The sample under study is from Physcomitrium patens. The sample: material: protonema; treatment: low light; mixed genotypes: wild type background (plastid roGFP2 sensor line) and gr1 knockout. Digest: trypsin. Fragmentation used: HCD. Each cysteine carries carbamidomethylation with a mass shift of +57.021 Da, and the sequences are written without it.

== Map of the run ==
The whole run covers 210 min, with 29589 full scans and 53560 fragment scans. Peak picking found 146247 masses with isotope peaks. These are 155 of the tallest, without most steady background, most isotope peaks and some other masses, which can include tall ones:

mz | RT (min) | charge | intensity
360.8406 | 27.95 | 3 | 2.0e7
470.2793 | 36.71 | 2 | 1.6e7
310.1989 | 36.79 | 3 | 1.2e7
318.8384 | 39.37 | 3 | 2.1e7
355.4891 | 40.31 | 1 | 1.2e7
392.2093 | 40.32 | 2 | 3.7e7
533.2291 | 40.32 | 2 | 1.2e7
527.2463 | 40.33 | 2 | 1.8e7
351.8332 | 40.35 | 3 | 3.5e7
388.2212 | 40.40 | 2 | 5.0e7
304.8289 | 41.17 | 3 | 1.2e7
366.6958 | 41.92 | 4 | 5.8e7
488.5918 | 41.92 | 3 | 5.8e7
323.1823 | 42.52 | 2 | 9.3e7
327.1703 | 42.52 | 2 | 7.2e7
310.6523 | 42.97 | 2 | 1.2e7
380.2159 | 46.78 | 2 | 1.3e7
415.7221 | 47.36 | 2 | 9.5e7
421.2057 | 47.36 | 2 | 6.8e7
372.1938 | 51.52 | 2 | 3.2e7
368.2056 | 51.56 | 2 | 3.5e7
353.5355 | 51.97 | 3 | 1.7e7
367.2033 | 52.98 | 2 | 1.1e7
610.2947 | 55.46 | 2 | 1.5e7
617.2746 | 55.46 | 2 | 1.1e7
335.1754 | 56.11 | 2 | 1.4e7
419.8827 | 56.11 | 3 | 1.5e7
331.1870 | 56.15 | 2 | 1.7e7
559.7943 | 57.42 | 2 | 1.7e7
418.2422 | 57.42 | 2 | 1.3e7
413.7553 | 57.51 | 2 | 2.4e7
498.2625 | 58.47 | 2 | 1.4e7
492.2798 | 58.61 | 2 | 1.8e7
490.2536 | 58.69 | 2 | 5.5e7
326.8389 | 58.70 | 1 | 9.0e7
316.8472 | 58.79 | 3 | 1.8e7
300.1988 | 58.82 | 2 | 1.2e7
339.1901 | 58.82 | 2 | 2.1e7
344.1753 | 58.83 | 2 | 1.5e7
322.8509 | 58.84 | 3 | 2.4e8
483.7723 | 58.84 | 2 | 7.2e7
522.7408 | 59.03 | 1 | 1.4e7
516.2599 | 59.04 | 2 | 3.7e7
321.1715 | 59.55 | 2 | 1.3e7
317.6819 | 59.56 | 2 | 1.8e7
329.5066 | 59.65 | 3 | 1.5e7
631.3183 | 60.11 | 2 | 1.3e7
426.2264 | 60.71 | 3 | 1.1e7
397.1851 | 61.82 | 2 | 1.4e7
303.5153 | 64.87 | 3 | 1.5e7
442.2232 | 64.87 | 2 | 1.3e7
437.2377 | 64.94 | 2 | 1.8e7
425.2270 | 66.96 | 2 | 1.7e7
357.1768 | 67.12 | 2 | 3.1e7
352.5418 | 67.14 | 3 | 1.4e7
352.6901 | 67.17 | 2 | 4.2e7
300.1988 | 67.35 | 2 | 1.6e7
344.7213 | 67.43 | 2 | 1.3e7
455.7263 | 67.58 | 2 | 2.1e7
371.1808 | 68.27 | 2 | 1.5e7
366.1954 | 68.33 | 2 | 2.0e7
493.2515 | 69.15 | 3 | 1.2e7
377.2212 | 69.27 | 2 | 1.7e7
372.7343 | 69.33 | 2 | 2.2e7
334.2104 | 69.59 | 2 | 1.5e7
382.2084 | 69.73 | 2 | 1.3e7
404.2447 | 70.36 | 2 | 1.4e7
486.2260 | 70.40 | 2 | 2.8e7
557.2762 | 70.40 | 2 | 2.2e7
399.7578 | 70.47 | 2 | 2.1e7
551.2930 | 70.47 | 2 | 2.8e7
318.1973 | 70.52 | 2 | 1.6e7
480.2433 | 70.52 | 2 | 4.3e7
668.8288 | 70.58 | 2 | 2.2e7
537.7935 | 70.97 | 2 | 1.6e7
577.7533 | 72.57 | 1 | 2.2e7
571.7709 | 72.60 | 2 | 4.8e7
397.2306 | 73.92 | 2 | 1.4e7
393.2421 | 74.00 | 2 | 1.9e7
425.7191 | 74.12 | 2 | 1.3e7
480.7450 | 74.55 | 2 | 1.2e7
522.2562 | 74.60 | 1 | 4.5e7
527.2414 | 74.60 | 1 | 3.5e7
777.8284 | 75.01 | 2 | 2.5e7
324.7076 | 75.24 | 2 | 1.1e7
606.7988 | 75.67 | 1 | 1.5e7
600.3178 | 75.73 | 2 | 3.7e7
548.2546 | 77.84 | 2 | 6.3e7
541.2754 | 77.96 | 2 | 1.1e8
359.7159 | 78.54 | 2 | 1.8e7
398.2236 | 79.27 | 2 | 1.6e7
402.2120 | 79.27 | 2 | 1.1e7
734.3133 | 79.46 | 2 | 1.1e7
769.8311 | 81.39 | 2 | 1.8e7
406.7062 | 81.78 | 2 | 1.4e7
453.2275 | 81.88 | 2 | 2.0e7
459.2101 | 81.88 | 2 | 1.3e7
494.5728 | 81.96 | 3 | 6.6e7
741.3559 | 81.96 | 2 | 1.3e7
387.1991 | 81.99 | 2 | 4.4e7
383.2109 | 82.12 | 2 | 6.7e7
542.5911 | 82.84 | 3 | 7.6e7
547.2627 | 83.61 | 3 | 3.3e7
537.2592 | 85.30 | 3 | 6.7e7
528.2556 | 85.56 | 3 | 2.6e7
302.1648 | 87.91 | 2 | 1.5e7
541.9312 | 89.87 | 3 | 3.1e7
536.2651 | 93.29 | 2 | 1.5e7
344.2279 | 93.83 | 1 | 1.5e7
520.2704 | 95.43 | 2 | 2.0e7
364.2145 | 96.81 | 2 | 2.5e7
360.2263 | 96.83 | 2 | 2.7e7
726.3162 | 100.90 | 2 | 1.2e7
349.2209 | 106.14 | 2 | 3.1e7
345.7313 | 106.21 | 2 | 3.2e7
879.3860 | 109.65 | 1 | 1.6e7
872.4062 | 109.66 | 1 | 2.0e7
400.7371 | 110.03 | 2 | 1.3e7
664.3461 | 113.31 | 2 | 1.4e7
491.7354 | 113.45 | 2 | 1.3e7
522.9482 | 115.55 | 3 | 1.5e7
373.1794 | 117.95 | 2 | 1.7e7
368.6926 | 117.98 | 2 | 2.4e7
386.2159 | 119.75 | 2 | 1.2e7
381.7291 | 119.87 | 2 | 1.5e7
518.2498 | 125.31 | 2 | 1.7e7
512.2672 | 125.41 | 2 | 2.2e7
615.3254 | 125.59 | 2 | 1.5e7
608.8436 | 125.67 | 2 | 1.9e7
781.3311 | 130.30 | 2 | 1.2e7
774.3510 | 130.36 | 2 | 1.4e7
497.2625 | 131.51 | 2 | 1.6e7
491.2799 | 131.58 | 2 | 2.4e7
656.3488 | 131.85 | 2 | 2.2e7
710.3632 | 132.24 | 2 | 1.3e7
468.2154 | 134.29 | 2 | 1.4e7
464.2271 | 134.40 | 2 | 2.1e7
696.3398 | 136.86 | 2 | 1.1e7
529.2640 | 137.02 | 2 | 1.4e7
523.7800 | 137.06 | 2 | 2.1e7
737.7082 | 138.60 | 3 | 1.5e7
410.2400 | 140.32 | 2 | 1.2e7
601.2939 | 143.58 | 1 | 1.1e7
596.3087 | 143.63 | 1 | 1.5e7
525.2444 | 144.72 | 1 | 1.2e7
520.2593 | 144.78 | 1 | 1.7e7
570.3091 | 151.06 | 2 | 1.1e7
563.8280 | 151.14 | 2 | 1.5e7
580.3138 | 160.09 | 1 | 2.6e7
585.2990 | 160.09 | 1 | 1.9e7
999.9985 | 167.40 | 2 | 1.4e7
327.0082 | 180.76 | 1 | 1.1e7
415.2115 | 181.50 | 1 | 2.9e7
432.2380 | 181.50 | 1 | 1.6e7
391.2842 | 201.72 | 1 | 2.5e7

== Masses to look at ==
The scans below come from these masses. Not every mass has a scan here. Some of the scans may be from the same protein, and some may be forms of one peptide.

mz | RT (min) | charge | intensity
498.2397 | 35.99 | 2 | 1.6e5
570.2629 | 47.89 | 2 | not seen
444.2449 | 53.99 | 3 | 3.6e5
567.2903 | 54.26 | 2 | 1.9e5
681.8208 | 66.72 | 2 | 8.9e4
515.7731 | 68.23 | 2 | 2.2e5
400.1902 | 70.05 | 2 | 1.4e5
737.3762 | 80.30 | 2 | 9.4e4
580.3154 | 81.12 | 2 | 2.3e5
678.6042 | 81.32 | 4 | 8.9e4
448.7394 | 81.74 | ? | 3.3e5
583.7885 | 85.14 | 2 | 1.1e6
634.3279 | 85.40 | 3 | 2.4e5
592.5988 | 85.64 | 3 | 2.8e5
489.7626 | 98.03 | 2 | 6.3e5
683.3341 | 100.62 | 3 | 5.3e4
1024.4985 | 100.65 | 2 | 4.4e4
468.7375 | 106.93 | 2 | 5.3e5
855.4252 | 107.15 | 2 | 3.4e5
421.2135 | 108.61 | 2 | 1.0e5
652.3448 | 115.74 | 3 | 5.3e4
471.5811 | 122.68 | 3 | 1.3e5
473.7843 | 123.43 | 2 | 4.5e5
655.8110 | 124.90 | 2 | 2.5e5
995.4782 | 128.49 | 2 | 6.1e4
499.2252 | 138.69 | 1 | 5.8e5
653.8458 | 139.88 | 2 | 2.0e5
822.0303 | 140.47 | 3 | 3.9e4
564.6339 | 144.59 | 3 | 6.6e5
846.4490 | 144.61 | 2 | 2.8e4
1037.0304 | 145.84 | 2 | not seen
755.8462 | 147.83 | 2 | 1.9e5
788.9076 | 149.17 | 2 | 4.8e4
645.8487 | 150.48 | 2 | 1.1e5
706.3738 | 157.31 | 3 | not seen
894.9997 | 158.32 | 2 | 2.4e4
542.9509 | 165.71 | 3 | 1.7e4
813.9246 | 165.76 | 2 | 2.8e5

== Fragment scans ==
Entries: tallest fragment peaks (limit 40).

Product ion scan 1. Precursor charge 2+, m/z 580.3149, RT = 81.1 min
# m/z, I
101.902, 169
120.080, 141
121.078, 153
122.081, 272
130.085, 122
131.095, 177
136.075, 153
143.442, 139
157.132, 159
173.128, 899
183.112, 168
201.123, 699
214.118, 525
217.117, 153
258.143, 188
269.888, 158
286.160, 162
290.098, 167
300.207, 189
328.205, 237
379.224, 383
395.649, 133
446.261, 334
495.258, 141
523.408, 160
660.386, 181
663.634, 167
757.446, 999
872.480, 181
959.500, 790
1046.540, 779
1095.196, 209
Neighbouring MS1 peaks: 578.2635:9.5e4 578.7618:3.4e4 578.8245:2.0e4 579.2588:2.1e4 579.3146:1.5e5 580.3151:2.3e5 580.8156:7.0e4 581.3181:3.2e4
Fragment assignments:
y4	446.261
y6	660.386
y7	757.446
y7++	379.224
y8	872.480
y9	959.500
y10	1046.540
b2	201.123
y1-NH3	130.085
y2-H2O	258.143
b2-H2O	183.112
a2	173.128
int SSD	290.098
Match: ISSDPTIAVEK [very strong]

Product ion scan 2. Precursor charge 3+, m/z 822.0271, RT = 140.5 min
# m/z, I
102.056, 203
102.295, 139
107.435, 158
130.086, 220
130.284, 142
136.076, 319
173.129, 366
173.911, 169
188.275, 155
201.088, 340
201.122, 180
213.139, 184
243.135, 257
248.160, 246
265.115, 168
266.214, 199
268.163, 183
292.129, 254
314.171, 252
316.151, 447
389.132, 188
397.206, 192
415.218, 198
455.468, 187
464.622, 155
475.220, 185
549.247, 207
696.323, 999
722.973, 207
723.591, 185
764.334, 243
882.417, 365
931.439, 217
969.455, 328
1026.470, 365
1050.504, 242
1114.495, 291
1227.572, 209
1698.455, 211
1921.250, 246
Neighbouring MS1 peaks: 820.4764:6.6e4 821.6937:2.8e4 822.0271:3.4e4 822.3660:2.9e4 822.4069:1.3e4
Fragment assignments:
y2	248.160
y5	549.247
y6	696.323
y8	882.417
y9	969.455
y10	1026.470
b2	201.088
b3	314.171
y1-NH3	130.086
a1	102.056
int DGSE	389.132
Y immonium	136.076
Match: EAIEYQVDGSEDTGSSVFDDATK via the M+1 peak [moderate]; or EAIEYQ[Deamidated]VDGSEDTGSSVFDDATK [very weak]

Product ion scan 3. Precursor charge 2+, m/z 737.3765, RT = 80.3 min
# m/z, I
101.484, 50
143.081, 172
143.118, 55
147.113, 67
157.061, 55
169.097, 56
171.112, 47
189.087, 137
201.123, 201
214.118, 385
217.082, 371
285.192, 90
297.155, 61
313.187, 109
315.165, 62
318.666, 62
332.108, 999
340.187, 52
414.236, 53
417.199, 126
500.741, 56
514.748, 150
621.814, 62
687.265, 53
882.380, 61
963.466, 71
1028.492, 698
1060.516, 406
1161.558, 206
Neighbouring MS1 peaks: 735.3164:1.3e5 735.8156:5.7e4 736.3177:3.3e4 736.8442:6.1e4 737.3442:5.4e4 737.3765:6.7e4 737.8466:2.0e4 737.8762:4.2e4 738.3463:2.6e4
Fragment assignments:
y1	147.113
y9	963.466
y10	1060.516
y11	1161.558
b2	143.081
b3	214.118
b4	313.187
b5	414.236
y12-H2O++	621.814
a4	285.192
int PLE	340.187
Match: AAAVTPLESESAAEK [strong]

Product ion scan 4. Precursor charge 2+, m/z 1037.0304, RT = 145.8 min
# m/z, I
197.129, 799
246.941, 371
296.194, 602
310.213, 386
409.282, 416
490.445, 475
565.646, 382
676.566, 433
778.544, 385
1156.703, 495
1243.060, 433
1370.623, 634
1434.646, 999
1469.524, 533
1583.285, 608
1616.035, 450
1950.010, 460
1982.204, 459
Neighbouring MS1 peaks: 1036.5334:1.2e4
Fragment assignments:
y13	1434.646
b2	197.129
b3	296.194
b4	409.282
int PVL	310.213
Match: VPVLQTPEGPIFESNAM[Oxidation]AR via the M+1 peak [weak]

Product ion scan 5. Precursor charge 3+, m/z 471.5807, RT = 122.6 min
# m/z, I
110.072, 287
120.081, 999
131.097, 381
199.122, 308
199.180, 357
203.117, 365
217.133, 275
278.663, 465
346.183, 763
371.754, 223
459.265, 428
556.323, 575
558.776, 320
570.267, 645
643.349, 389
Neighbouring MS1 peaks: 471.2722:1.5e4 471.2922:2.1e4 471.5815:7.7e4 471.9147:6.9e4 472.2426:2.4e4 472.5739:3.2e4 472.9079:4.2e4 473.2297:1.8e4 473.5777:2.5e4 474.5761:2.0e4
Fragment assignments:
y4	346.183
y5	459.265
y6	556.323
y6++	278.663
y7	643.349
b5	570.267
H immonium	110.072
F immonium	120.081
Match: HVDFALSSPLGGGR [strong]

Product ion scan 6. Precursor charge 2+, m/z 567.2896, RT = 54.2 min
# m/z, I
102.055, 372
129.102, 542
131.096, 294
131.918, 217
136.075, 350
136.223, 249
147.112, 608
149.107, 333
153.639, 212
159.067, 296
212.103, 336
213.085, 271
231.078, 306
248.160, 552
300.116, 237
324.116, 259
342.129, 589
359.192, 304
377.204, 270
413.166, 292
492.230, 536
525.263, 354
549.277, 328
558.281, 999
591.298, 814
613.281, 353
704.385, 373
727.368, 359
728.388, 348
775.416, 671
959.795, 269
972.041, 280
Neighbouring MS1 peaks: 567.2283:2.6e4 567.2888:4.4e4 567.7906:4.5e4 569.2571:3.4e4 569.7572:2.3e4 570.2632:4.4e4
Fragment assignments:
y1	147.112
y2	248.160
y3	377.204
y4	492.230
y5	591.298
y6	704.385
y7	775.416
y1-H2O	129.102
y3-H2O	359.192
b2-H2O	212.103
b2-NH3	213.085
b3-NH3	342.129
b4-NH3	413.166
b5-H2O	525.263
p-H2O++	558.281
E immonium	102.055
Match: QTEAIVDETK [very strong]

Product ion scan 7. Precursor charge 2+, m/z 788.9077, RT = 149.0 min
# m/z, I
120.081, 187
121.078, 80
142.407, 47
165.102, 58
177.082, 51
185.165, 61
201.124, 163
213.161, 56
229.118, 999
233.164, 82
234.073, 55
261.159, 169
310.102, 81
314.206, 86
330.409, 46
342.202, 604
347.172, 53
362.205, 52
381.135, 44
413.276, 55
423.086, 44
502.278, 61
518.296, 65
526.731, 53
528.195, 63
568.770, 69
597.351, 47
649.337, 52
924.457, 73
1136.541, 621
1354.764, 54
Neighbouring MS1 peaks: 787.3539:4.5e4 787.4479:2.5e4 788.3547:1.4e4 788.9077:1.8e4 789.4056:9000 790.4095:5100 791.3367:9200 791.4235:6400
Fragment assignments:
y2	261.159
y3	362.205
y5	518.296
y6	649.337
y8	924.457
y10	1136.541
y10++	568.770
b2	229.118
b3	342.202
a2	201.124
a3	314.206
int IV-CO	185.165
int IV	213.161
F immonium	120.081
Match: VEIVPDFQMGVTNK [very strong]

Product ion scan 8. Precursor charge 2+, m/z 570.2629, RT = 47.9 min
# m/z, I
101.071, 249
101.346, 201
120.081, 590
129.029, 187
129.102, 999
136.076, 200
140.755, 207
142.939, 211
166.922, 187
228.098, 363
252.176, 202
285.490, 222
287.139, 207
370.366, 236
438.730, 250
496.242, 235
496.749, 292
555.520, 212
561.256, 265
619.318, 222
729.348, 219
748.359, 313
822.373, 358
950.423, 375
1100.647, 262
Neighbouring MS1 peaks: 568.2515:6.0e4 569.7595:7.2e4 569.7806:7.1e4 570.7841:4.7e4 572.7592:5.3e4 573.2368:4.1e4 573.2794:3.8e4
Fragment assignments:
y5	561.256
y8	822.373
y10	950.423
b3-H2O	228.098
F immonium	120.081
Match: TSGAGGFEEGAR via the M+1 peak [strong]

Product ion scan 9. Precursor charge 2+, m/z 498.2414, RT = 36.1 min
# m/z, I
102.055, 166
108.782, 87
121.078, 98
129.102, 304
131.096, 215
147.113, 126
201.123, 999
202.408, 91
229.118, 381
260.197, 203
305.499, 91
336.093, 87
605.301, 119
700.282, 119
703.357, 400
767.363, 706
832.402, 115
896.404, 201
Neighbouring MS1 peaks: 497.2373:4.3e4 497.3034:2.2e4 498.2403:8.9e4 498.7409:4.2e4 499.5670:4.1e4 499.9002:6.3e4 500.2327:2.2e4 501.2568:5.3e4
Fragment assignments:
y1	147.113
y2	260.197
y7	767.363
y8	896.404
b2	229.118
y1-H2O	129.102
y8-CH4SO	832.402
a2	201.123
E immonium	102.055
Match: VESSM[Oxidation]ADLK [very strong]

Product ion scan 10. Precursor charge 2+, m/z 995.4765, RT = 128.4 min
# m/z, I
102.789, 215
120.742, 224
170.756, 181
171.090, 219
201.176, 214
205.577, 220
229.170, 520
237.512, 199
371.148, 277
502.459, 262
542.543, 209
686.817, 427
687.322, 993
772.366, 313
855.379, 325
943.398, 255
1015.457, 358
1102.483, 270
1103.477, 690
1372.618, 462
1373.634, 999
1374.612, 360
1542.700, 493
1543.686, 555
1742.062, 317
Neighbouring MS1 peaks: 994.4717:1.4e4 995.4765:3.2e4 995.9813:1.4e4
Fragment assignments: -
Match: unidentified

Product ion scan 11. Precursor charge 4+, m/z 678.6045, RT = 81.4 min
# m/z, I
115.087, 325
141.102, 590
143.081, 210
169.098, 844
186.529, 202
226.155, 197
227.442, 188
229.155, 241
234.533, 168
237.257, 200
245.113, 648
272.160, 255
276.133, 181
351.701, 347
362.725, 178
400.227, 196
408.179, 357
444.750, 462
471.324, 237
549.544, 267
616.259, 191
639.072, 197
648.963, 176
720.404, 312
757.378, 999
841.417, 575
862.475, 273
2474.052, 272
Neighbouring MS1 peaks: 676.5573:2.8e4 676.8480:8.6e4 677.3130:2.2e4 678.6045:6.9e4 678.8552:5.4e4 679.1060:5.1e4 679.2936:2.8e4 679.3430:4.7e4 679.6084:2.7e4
Fragment assignments:
y4	471.324
y14++	757.378
y16++	841.417
b2	143.081
b10	862.475
y7-H2O++	362.725
a2	115.087
Match: AAPAPKPASAPAPAPESVDDEEAAPVKK [weak]

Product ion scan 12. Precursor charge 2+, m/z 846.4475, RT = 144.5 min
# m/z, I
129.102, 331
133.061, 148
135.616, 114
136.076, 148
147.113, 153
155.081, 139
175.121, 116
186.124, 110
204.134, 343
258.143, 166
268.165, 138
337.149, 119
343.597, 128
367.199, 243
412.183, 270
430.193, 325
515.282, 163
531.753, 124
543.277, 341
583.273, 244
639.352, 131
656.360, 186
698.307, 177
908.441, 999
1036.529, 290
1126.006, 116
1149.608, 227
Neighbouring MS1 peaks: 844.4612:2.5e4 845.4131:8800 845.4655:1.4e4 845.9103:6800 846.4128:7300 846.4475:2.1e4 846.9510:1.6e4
Fragment assignments:
y1	147.113
y2	204.134
y3	367.199
y5	583.273
y6	698.307
y8	908.441
y9	1036.529
y10	1149.608
b3	258.143
b5	430.193
b6	543.277
b7	656.360
y1-H2O	129.102
y2-H2O	186.124
b5-H2O	412.183
a6	515.282
Y immonium	136.076
Match: SGLGDILKPLN[Deamidated]SEYGK [very strong]

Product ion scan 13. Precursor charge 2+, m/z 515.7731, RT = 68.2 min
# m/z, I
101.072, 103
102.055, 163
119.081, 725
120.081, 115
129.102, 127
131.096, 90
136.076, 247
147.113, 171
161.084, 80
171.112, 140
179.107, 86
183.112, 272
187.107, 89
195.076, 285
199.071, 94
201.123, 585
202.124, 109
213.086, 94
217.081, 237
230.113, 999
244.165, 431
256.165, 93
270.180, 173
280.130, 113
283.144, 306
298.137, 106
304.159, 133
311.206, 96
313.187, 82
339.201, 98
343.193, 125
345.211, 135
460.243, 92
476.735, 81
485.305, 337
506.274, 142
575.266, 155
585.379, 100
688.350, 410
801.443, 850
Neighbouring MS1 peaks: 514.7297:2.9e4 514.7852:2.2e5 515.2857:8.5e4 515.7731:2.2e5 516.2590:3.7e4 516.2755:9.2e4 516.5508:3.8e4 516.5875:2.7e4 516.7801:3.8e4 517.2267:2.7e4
Fragment assignments:
y1	147.113
y2	244.165
y3	345.211
y4	460.243
y5	575.266
y6	688.350
b2	230.113
b3	343.193
y1-H2O	129.102
b2-NH3	213.086
Q immonium	101.072
Match: TQIIDDTPK [very strong]

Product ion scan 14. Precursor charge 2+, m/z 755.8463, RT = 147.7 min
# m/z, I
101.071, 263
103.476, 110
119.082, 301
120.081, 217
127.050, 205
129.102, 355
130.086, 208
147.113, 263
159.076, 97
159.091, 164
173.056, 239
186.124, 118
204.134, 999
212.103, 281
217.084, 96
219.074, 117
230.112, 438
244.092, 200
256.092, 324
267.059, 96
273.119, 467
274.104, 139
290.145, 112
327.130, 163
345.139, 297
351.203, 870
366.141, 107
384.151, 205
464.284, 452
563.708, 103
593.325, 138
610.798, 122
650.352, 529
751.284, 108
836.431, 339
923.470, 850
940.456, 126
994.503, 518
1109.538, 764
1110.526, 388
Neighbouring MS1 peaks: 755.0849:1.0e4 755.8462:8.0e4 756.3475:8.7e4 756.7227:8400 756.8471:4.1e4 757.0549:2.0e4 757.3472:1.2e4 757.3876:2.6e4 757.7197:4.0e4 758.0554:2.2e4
Fragment assignments:
y1	147.113
y2	204.134
y3	351.203
y4	464.284
y5	593.325
y6	650.352
y7	836.431
y8	923.470
y9	994.503
b2	173.056
b3	274.104
y1-H2O	129.102
y1-NH3	130.086
y2-H2O	186.124
b3-H2O	256.092
b4-H2O	384.151
int AS	159.076
int TQ-H2O	212.103
int DT	217.084
int TQ	230.112
int QD	244.092
int DTQ-H2O	327.130
int DTQ	345.139
Q immonium	101.071
F immonium	120.081
W immonium	159.091
Match: GDTQDASWGELFGK [very strong]

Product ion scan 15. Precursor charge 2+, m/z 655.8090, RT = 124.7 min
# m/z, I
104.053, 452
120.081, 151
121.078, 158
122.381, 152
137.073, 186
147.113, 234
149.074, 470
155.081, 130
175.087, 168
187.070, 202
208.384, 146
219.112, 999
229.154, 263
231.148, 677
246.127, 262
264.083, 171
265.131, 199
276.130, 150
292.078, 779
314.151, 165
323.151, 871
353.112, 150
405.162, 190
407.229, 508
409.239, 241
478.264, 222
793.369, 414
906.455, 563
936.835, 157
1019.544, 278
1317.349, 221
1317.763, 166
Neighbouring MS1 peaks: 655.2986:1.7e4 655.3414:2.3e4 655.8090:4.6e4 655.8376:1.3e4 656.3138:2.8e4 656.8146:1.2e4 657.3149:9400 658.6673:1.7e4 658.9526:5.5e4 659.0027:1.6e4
Fragment assignments:
y1	147.113
y3	407.229
y4	478.264
y7	793.369
y8	906.455
y9	1019.544
b2	292.078
b3	405.162
a2	264.083
M immonium	104.053
Match: MCILGEEAPYK [very strong]

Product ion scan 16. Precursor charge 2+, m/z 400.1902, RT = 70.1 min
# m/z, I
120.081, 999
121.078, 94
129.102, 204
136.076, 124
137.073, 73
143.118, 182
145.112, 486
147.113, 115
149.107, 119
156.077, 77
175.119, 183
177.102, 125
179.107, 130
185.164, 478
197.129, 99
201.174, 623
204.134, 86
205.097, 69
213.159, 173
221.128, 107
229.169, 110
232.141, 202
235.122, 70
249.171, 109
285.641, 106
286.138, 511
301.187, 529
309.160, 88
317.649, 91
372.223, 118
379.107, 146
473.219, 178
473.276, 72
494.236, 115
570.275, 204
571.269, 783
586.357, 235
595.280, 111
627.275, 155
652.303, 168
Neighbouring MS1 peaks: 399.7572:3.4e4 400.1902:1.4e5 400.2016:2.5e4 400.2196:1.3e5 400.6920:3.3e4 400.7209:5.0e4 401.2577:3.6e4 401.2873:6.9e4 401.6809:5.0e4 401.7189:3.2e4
Fragment assignments:
y1	175.119
y2	232.141
y4	494.236
y5	595.280
y6	652.303
b2	205.097
y6-H2O++	317.649
a2	177.102
F immonium	120.081
Match: FGTFDGR [very strong]

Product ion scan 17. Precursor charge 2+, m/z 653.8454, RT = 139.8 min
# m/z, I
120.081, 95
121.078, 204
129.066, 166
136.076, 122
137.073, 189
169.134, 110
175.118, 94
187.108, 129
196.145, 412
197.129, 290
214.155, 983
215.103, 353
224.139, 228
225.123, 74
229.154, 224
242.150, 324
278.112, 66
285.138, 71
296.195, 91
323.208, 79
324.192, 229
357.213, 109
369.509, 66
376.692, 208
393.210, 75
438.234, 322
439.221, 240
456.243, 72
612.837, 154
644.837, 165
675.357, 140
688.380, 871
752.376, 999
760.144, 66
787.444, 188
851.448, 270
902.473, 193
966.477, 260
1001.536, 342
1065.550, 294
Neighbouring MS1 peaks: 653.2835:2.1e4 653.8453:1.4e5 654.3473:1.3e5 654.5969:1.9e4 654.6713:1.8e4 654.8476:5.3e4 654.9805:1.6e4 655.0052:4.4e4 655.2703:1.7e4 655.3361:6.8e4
Fragment assignments:
y1	175.118
y6	752.376
y6++	376.692
y7	851.448
y8	966.477
y9	1065.550
b2	242.150
b4	456.243
y6-CH4SO	688.380
y7-CH4SO	787.444
y8-CH4SO	902.473
y9-CH4SO	1001.536
b2-H2O	224.139
b2-NH3	225.123
b3-H2O	323.208
b3-NH3	324.192
b4-H2O	438.234
b4-NH3	439.221
a2	214.155
p-H2O++	644.837
int VP-CO	169.134
int VD-CO	187.108
int VP	197.129
int VD	215.103
F immonium	120.081
Match: QIVDVPSFM[Oxidation]VR [very strong]

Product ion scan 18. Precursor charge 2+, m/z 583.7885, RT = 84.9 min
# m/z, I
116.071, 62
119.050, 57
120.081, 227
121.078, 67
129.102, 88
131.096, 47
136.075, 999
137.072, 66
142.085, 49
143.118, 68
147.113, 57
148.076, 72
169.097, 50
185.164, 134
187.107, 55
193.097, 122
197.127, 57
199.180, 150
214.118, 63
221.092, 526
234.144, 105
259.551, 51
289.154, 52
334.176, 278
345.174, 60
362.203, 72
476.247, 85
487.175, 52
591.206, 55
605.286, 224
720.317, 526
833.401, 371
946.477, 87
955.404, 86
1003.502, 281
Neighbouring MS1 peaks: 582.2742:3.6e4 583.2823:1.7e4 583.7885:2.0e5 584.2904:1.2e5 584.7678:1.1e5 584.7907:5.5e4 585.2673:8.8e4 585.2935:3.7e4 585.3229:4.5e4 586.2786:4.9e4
Fragment assignments:
y1	147.113
y2	234.144
y3	362.203
y4	476.247
y5	605.286
y6	720.317
y7	833.401
y8	946.477
y9	1003.502
b2	221.092
b3	334.176
y1-H2O	129.102
y3-NH3	345.174
a2	193.097
int DENQ	487.175
Y immonium	136.075
Match: YGLLDENQSK [very strong]

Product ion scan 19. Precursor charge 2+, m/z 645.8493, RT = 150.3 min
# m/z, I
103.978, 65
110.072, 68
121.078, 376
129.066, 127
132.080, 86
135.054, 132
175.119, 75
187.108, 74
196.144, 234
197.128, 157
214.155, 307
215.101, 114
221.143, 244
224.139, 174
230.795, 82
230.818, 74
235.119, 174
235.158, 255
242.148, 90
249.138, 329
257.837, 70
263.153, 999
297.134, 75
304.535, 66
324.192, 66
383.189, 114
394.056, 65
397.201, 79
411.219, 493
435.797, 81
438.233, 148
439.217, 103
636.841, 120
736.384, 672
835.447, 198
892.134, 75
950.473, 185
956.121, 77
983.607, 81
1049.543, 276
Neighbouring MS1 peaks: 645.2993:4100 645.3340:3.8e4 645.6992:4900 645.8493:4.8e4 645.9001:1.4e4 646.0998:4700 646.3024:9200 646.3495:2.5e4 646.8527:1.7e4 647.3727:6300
Relative to scan 17, this peptide measures about 15.99 Da lighter. The peaks in common include that scan's b2 and y1. Shifted by that mass: scan 17's y6 to 736.384, y7 to 835.447, y8 to 950.473, y9 to 1049.543.
Fragment assignments:
y1	175.119
y6	736.384
y7	835.447
y8	950.473
y9	1049.543
b2	242.148
b2-H2O	224.139
b3-NH3	324.192
b4-H2O	438.233
b4-NH3	439.217
a2	214.155
p-H2O++	636.841
Match: QIVDVPSFMVR [very strong]

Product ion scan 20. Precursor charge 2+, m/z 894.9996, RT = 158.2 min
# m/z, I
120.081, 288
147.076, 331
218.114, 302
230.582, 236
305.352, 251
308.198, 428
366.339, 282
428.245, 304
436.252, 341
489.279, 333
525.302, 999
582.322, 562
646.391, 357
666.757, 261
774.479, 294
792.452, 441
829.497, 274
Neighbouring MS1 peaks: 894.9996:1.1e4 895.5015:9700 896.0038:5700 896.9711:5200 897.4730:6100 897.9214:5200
Fragment assignments:
y1	147.076
y2	218.114
y4	428.245
y5	525.302
y6	582.322
y8	792.452
int PPL	308.198
Match: IIGEVSQAAQPLGPPLAQ [strong]

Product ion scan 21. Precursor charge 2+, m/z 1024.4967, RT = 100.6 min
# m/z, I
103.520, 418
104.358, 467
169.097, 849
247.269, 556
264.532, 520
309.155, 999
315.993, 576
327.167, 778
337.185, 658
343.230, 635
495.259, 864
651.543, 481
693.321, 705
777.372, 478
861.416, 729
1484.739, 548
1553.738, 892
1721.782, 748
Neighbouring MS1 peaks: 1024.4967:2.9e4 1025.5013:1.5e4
Fragment assignments:
y3	343.230
y13++	693.321
y15	1553.738
y15++	777.372
y17++	861.416
b2	169.097
b4	327.167
b6	495.259
b4-H2O	309.155
int APAP	337.185
Match: PASAPAPAPESVDDEEAAPVK [strong]

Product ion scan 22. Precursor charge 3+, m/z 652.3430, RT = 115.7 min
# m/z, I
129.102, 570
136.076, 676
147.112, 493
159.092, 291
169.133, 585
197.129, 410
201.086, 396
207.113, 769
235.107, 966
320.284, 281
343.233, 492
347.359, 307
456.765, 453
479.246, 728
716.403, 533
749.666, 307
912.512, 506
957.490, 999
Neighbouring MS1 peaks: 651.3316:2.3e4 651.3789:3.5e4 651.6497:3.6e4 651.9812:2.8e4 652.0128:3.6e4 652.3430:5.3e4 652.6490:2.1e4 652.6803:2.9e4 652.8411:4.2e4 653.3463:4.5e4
Fragment assignments:
y1	147.112
y3	343.233
y6	716.403
y8	912.512
y8++	456.765
b2	201.086
y1-H2O	129.102
Match: EAVKEPEASTPVLMEPVK via the M+1 peak [strong]

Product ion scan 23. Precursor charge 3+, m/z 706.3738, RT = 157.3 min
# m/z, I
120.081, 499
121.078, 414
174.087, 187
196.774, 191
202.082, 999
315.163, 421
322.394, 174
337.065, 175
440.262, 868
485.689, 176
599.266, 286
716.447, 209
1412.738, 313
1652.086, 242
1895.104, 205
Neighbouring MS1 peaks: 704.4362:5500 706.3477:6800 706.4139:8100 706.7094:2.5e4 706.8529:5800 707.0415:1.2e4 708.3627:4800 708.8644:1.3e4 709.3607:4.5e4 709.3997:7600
Fragment assignments:
y4	440.262
y13	1412.738
b2	202.082
b3	315.163
a2	174.087
int PGLDTD	599.266
F immonium	120.081
Match: SNLSGFVPGLDTDVFKPPAR [weak]

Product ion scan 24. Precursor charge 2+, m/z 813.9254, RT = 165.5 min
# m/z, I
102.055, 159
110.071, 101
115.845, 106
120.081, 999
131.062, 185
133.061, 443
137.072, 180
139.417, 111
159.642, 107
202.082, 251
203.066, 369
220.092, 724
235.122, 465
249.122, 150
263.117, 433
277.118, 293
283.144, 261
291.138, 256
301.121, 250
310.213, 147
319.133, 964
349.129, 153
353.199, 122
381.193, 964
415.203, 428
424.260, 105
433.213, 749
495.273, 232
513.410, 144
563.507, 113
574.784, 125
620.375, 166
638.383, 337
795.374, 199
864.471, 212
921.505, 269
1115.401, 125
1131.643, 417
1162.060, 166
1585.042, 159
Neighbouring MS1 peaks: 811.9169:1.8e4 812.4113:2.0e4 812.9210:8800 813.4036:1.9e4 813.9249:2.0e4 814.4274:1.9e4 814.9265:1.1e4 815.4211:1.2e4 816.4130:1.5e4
Fragment assignments:
y1	133.061
y2	220.092
y3	349.129
b6	638.383
b8	864.471
b9	921.505
b11	1131.643
y2-H2O	202.082
y2-NH3	203.066
b6-H2O	620.375
int PVL	310.213
E immonium	102.055
F immonium	120.081
Match: VPVLQTPEGPIFESN [very strong]

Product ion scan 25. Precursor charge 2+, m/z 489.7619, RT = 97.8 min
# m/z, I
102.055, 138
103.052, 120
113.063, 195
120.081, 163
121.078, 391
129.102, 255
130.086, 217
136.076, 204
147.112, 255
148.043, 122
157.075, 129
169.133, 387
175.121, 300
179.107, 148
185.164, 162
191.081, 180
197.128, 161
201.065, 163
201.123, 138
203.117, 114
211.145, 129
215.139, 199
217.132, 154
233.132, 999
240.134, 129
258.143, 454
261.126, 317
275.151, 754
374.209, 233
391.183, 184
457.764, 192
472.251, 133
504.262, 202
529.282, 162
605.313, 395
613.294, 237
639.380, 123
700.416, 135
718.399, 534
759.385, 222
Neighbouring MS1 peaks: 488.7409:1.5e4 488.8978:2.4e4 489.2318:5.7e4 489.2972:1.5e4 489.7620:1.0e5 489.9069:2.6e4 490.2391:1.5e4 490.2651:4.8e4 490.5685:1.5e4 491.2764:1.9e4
Fragment assignments:
y1	147.112
y3	391.183
y4	504.262
y5	605.313
y6	718.399
b2	261.126
b3	374.209
y1-H2O	129.102
y1-NH3	130.086
y2-H2O	258.143
b2-CH4SO	197.128
a2	233.132
p-CH4SO++	457.764
E immonium	102.055
Match: M[Oxidation]LLTLDEK [very strong]

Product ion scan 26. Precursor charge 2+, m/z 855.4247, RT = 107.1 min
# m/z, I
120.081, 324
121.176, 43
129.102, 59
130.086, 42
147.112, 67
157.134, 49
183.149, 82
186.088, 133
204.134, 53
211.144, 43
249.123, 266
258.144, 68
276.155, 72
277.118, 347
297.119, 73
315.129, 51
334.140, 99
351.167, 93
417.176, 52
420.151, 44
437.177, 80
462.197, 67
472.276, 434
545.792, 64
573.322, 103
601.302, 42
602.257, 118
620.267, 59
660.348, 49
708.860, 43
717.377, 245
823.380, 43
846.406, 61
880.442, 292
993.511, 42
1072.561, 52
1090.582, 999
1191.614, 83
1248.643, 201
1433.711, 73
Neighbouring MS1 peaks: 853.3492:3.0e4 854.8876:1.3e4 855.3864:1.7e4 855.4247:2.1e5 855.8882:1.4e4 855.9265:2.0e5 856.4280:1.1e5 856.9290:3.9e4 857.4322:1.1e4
Fragment assignments:
y1	147.112
y2	276.155
y4	472.276
y5	573.322
y6	660.348
y7	717.377
y8	880.442
y10	1090.582
y10++	545.792
y11	1191.614
y12	1248.643
y14	1433.711
b2	277.118
b3	334.140
b4	462.197
b6	620.267
y1-H2O	129.102
y1-NH3	130.086
y2-H2O	258.144
y10-H2O	1072.561
y14-NH3++	708.860
b6-H2O	602.257
a2	249.123
p-H2O++	846.406
int PI-CO	183.149
int GQ	186.088
int PI	211.144
int EGQ-H2O	297.119
int EGQ	315.129
F immonium	120.081
Match: FEGQGTPIYGSTPVEK [very strong]

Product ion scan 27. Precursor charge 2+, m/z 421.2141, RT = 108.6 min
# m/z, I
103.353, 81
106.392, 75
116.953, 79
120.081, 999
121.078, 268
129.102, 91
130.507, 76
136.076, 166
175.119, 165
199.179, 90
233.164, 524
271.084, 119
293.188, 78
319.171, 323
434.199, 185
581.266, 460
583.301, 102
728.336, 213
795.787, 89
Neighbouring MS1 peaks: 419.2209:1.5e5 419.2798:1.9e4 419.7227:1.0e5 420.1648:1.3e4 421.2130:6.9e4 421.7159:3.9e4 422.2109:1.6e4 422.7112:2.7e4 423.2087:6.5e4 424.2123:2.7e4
Fragment assignments:
y1	175.119
y3	319.171
y4	434.199
y5	581.266
y6	728.336
a2	233.164
F immonium	120.081
Match: LFFDGSR [very strong]

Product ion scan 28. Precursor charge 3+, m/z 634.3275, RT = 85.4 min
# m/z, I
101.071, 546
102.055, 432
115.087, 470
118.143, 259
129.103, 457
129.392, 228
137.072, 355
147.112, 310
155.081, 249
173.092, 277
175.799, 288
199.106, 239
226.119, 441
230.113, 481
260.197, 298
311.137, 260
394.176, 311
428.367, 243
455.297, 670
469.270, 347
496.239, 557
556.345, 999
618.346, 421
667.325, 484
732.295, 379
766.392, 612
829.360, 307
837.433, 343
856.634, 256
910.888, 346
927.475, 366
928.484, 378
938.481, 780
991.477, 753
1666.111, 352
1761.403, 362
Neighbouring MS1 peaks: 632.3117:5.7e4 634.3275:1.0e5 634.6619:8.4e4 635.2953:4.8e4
Fragment assignments:
y1	147.112
y2	260.197
y6	618.346
y9	991.477
y9++	496.239
b5	455.297
b6	556.345
y1-H2O	129.103
y9-CH4SO	927.475
int SAA	230.113
Q immonium	101.071
E immonium	102.055
y9-CH4SO isotope	928.484
Match: KGVAVTPQEPEM[Oxidation]SAAELK [strong]

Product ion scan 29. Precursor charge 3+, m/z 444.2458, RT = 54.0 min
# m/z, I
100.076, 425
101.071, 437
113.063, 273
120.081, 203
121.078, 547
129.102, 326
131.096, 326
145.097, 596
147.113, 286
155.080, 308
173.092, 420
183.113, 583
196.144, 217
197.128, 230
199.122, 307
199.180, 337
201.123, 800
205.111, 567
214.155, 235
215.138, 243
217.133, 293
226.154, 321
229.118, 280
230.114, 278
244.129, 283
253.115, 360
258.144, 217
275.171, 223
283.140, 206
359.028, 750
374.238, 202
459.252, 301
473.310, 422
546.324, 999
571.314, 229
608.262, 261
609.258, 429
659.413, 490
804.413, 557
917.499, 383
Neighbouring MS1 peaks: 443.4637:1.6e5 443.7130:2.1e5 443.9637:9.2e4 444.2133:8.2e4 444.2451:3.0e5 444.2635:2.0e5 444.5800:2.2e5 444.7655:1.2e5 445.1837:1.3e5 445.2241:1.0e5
Fragment assignments:
y1	147.113
y4	473.310
y7	804.413
y8	917.499
y8++	459.252
b2	173.092
y1-H2O	129.102
y10-NH3++	571.314
b2-H2O	155.080
b3-H2O	283.140
a2	145.097
Q immonium	101.071
Match: ATQIIDDTPKTK [strong]

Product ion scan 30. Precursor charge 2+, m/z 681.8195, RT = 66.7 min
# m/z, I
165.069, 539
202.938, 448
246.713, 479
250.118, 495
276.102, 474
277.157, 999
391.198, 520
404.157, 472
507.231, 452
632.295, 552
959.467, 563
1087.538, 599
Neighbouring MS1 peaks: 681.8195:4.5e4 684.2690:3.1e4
Fragment assignments:
y5	632.295
y8	959.467
y9	1087.538
b2	276.102
b3	404.157
Match: M[Oxidation]QQDVLQAEER [strong]

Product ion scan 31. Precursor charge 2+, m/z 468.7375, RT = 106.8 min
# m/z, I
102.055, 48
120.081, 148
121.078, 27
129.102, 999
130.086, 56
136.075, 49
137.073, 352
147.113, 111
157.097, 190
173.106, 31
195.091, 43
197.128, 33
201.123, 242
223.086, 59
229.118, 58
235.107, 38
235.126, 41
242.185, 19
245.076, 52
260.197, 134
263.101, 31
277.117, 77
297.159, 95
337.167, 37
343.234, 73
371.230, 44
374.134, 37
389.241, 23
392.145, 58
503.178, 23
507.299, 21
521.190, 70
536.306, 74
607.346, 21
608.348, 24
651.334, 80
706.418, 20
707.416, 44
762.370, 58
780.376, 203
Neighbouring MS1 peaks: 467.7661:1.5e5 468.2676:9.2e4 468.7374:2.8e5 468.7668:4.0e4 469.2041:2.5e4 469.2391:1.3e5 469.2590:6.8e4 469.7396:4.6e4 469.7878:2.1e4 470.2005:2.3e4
Fragment assignments:
y1	147.113
y2	260.197
y3	389.241
y4	536.306
y5	651.334
y6	780.376
b2	157.097
y1-NH3	130.086
y2-H2O	242.185
y3-H2O	371.230
y6-H2O	762.370
a2	129.102
int VE-CO	201.123
int VE	229.118
int DF-CO	235.107
int ED	245.076
int DF	263.101
int FE	277.117
int EDF-H2O	374.134
int EDF	392.145
int EDFE	521.190
E immonium	102.055
F immonium	120.081
Match: GVEDFELK [very strong]

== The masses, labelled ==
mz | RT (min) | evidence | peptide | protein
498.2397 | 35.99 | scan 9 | VESSM[Oxidation]ADLK | Major facilitator superfamily (MFS) profile domain-containing protein (A9SWL4)
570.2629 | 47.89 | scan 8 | TSGAGGFEEGAR via the M+1 peak | a variant or close relative of Uncharacterized protein (A9TG04)
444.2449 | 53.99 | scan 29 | ATQIIDDTPKTK | psbH
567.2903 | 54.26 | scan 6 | QTEAIVDETK | Tr-type G domain-containing protein (A0A2K1IAA5)
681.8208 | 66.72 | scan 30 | M[Oxidation]QQDVLQAEER | Endoplasmic reticulum transmembrane protein (A0A2K1KCJ7)
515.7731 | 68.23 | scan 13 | TQIIDDTPK | psbH
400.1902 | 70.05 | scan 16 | FGTFDGR | Uncharacterized protein (A9TG04)
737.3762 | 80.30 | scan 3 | AAAVTPLESESAAEK | Uncharacterized protein (A9TG04)
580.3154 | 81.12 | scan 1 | ISSDPTIAVEK | Uncharacterized protein (A9TG04)
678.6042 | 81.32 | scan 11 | AAPAPKPASAPAPAPESVDDEEAAPVKK (uncertain) | Uncharacterized protein (A0A7I4C500), if the peptide is right
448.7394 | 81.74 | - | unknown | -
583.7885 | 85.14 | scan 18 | YGLLDENQSK | Uncharacterized protein (A9RK26)
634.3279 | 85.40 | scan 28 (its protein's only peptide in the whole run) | KGVAVTPQEPEM[Oxidation]SAAELK | Uncharacterized protein (A0A2K1KN72) (rests on one peptide)
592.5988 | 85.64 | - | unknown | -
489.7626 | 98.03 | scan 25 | M[Oxidation]LLTLDEK | Uncharacterized protein (A9RK26)
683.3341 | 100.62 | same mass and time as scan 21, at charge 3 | PASAPAPAPESVDDEEAAPVK | Uncharacterized protein (A0A7I4C500)
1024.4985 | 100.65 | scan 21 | PASAPAPAPESVDDEEAAPVK | Uncharacterized protein (A0A7I4C500)
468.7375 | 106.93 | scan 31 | GVEDFELK | GSTF9
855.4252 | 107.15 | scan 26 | FEGQGTPIYGSTPVEK | GSTF9
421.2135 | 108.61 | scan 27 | LFFDGSR | GDSL esterase/lipase (A0A2K1LB05)
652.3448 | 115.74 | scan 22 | EAVKEPEASTPVLMEPVK via the M+1 peak | Uncharacterized protein (A9TG04)
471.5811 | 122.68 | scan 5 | HVDFALSSPLGGGR | Uncharacterized protein (A9RK26)
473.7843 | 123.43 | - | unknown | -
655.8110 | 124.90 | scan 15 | MCILGEEAPYK | Uncharacterized protein (A0A7I4C500)
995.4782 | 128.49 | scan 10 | unknown | -
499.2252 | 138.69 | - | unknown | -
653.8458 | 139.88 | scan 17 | QIVDVPSFM[Oxidation]VR | Uncharacterized protein (A9RK26)
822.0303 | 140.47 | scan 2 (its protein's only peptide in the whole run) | EAIEYQVDGSEDTGSSVFDDATK via the M+1 peak (uncertain) | Uncharacterized protein (A0A2K1KN72) (rests on one peptide)
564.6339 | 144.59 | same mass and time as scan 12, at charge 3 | SGLGDILKPLN[Deamidated]SEYGK | psbH
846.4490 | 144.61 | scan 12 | SGLGDILKPLN[Deamidated]SEYGK | psbH
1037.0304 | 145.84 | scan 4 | VPVLQTPEGPIFESNAM[Oxidation]AR via the M+1 peak (uncertain) | Uncharacterized protein (A0A7I4C500), if the peptide is right
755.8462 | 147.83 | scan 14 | GDTQDASWGELFGK | Major facilitator superfamily (MFS) profile domain-containing protein (A9SWL4)
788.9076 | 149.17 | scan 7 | VEIVPDFQMGVTNK | Uncharacterized protein (A0A7I4C500)
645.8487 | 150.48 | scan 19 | QIVDVPSFMVR | Uncharacterized protein (A9RK26)
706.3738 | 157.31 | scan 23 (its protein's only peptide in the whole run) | SNLSGFVPGLDTDVFKPPAR (uncertain) | Coatomer subunit delta (A0A2K1IVG4), if the peptide is right (rests on one peptide)
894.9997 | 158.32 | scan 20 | IIGEVSQAAQPLGPPLAQ | Uncharacterized protein (A0A7I4C500)
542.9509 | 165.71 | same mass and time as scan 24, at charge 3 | VPVLQTPEGPIFESN | Uncharacterized protein (A0A7I4C500)
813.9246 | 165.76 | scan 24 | VPVLQTPEGPIFESN | Uncharacterized protein (A0A7I4C500)

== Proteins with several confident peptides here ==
- Scans 1, 3, 8, 16 and 22: 5 peptides of Uncharacterized protein (LOC112290493, A9TG04) or of its close relatives.
- Scans 2 and 28: 2 peptides of Uncharacterized protein (LOC112281643, A0A2K1KN72). These scans cover residues 78-95 and 161-183 of its 186 residues.
- Scans 5, 17, 18, 19 and 25: 4 peptides of Uncharacterized protein (LOC112281942, A9RK26). These scans cover residues 60-67, 85-94, 141-151 and 157-170 of its 198 residues.
- Scans 7, 15, 20, 21 and 24: 5 peptides of Uncharacterized protein (LOC112273872, A0A7I4C500). These scans cover residues 30-43, 56-70, 203-220, 250-270 and 358-368 of its 432 residues. Scans 4 and 11 may belong here too.
- Scans 9 and 14: 2 peptides of Major facilitator superfamily (MFS) profile domain-containing protein (LOC112277325, A9SWL4). These scans cover residues 312-320 and 329-342 of its 548 residues.
- Scans 12, 13 and 29: 3 peptides of Photosystem II reaction center protein H (psbH, Q6YXN1). These scans cover residues 2-13 and 17-32 of its 74 residues.
- Scans 26 and 31: 2 peptides of glutathione transferase (GSTF9, A9SIY1). These scans cover residues 28-35 and 82-97 of its 212 residues.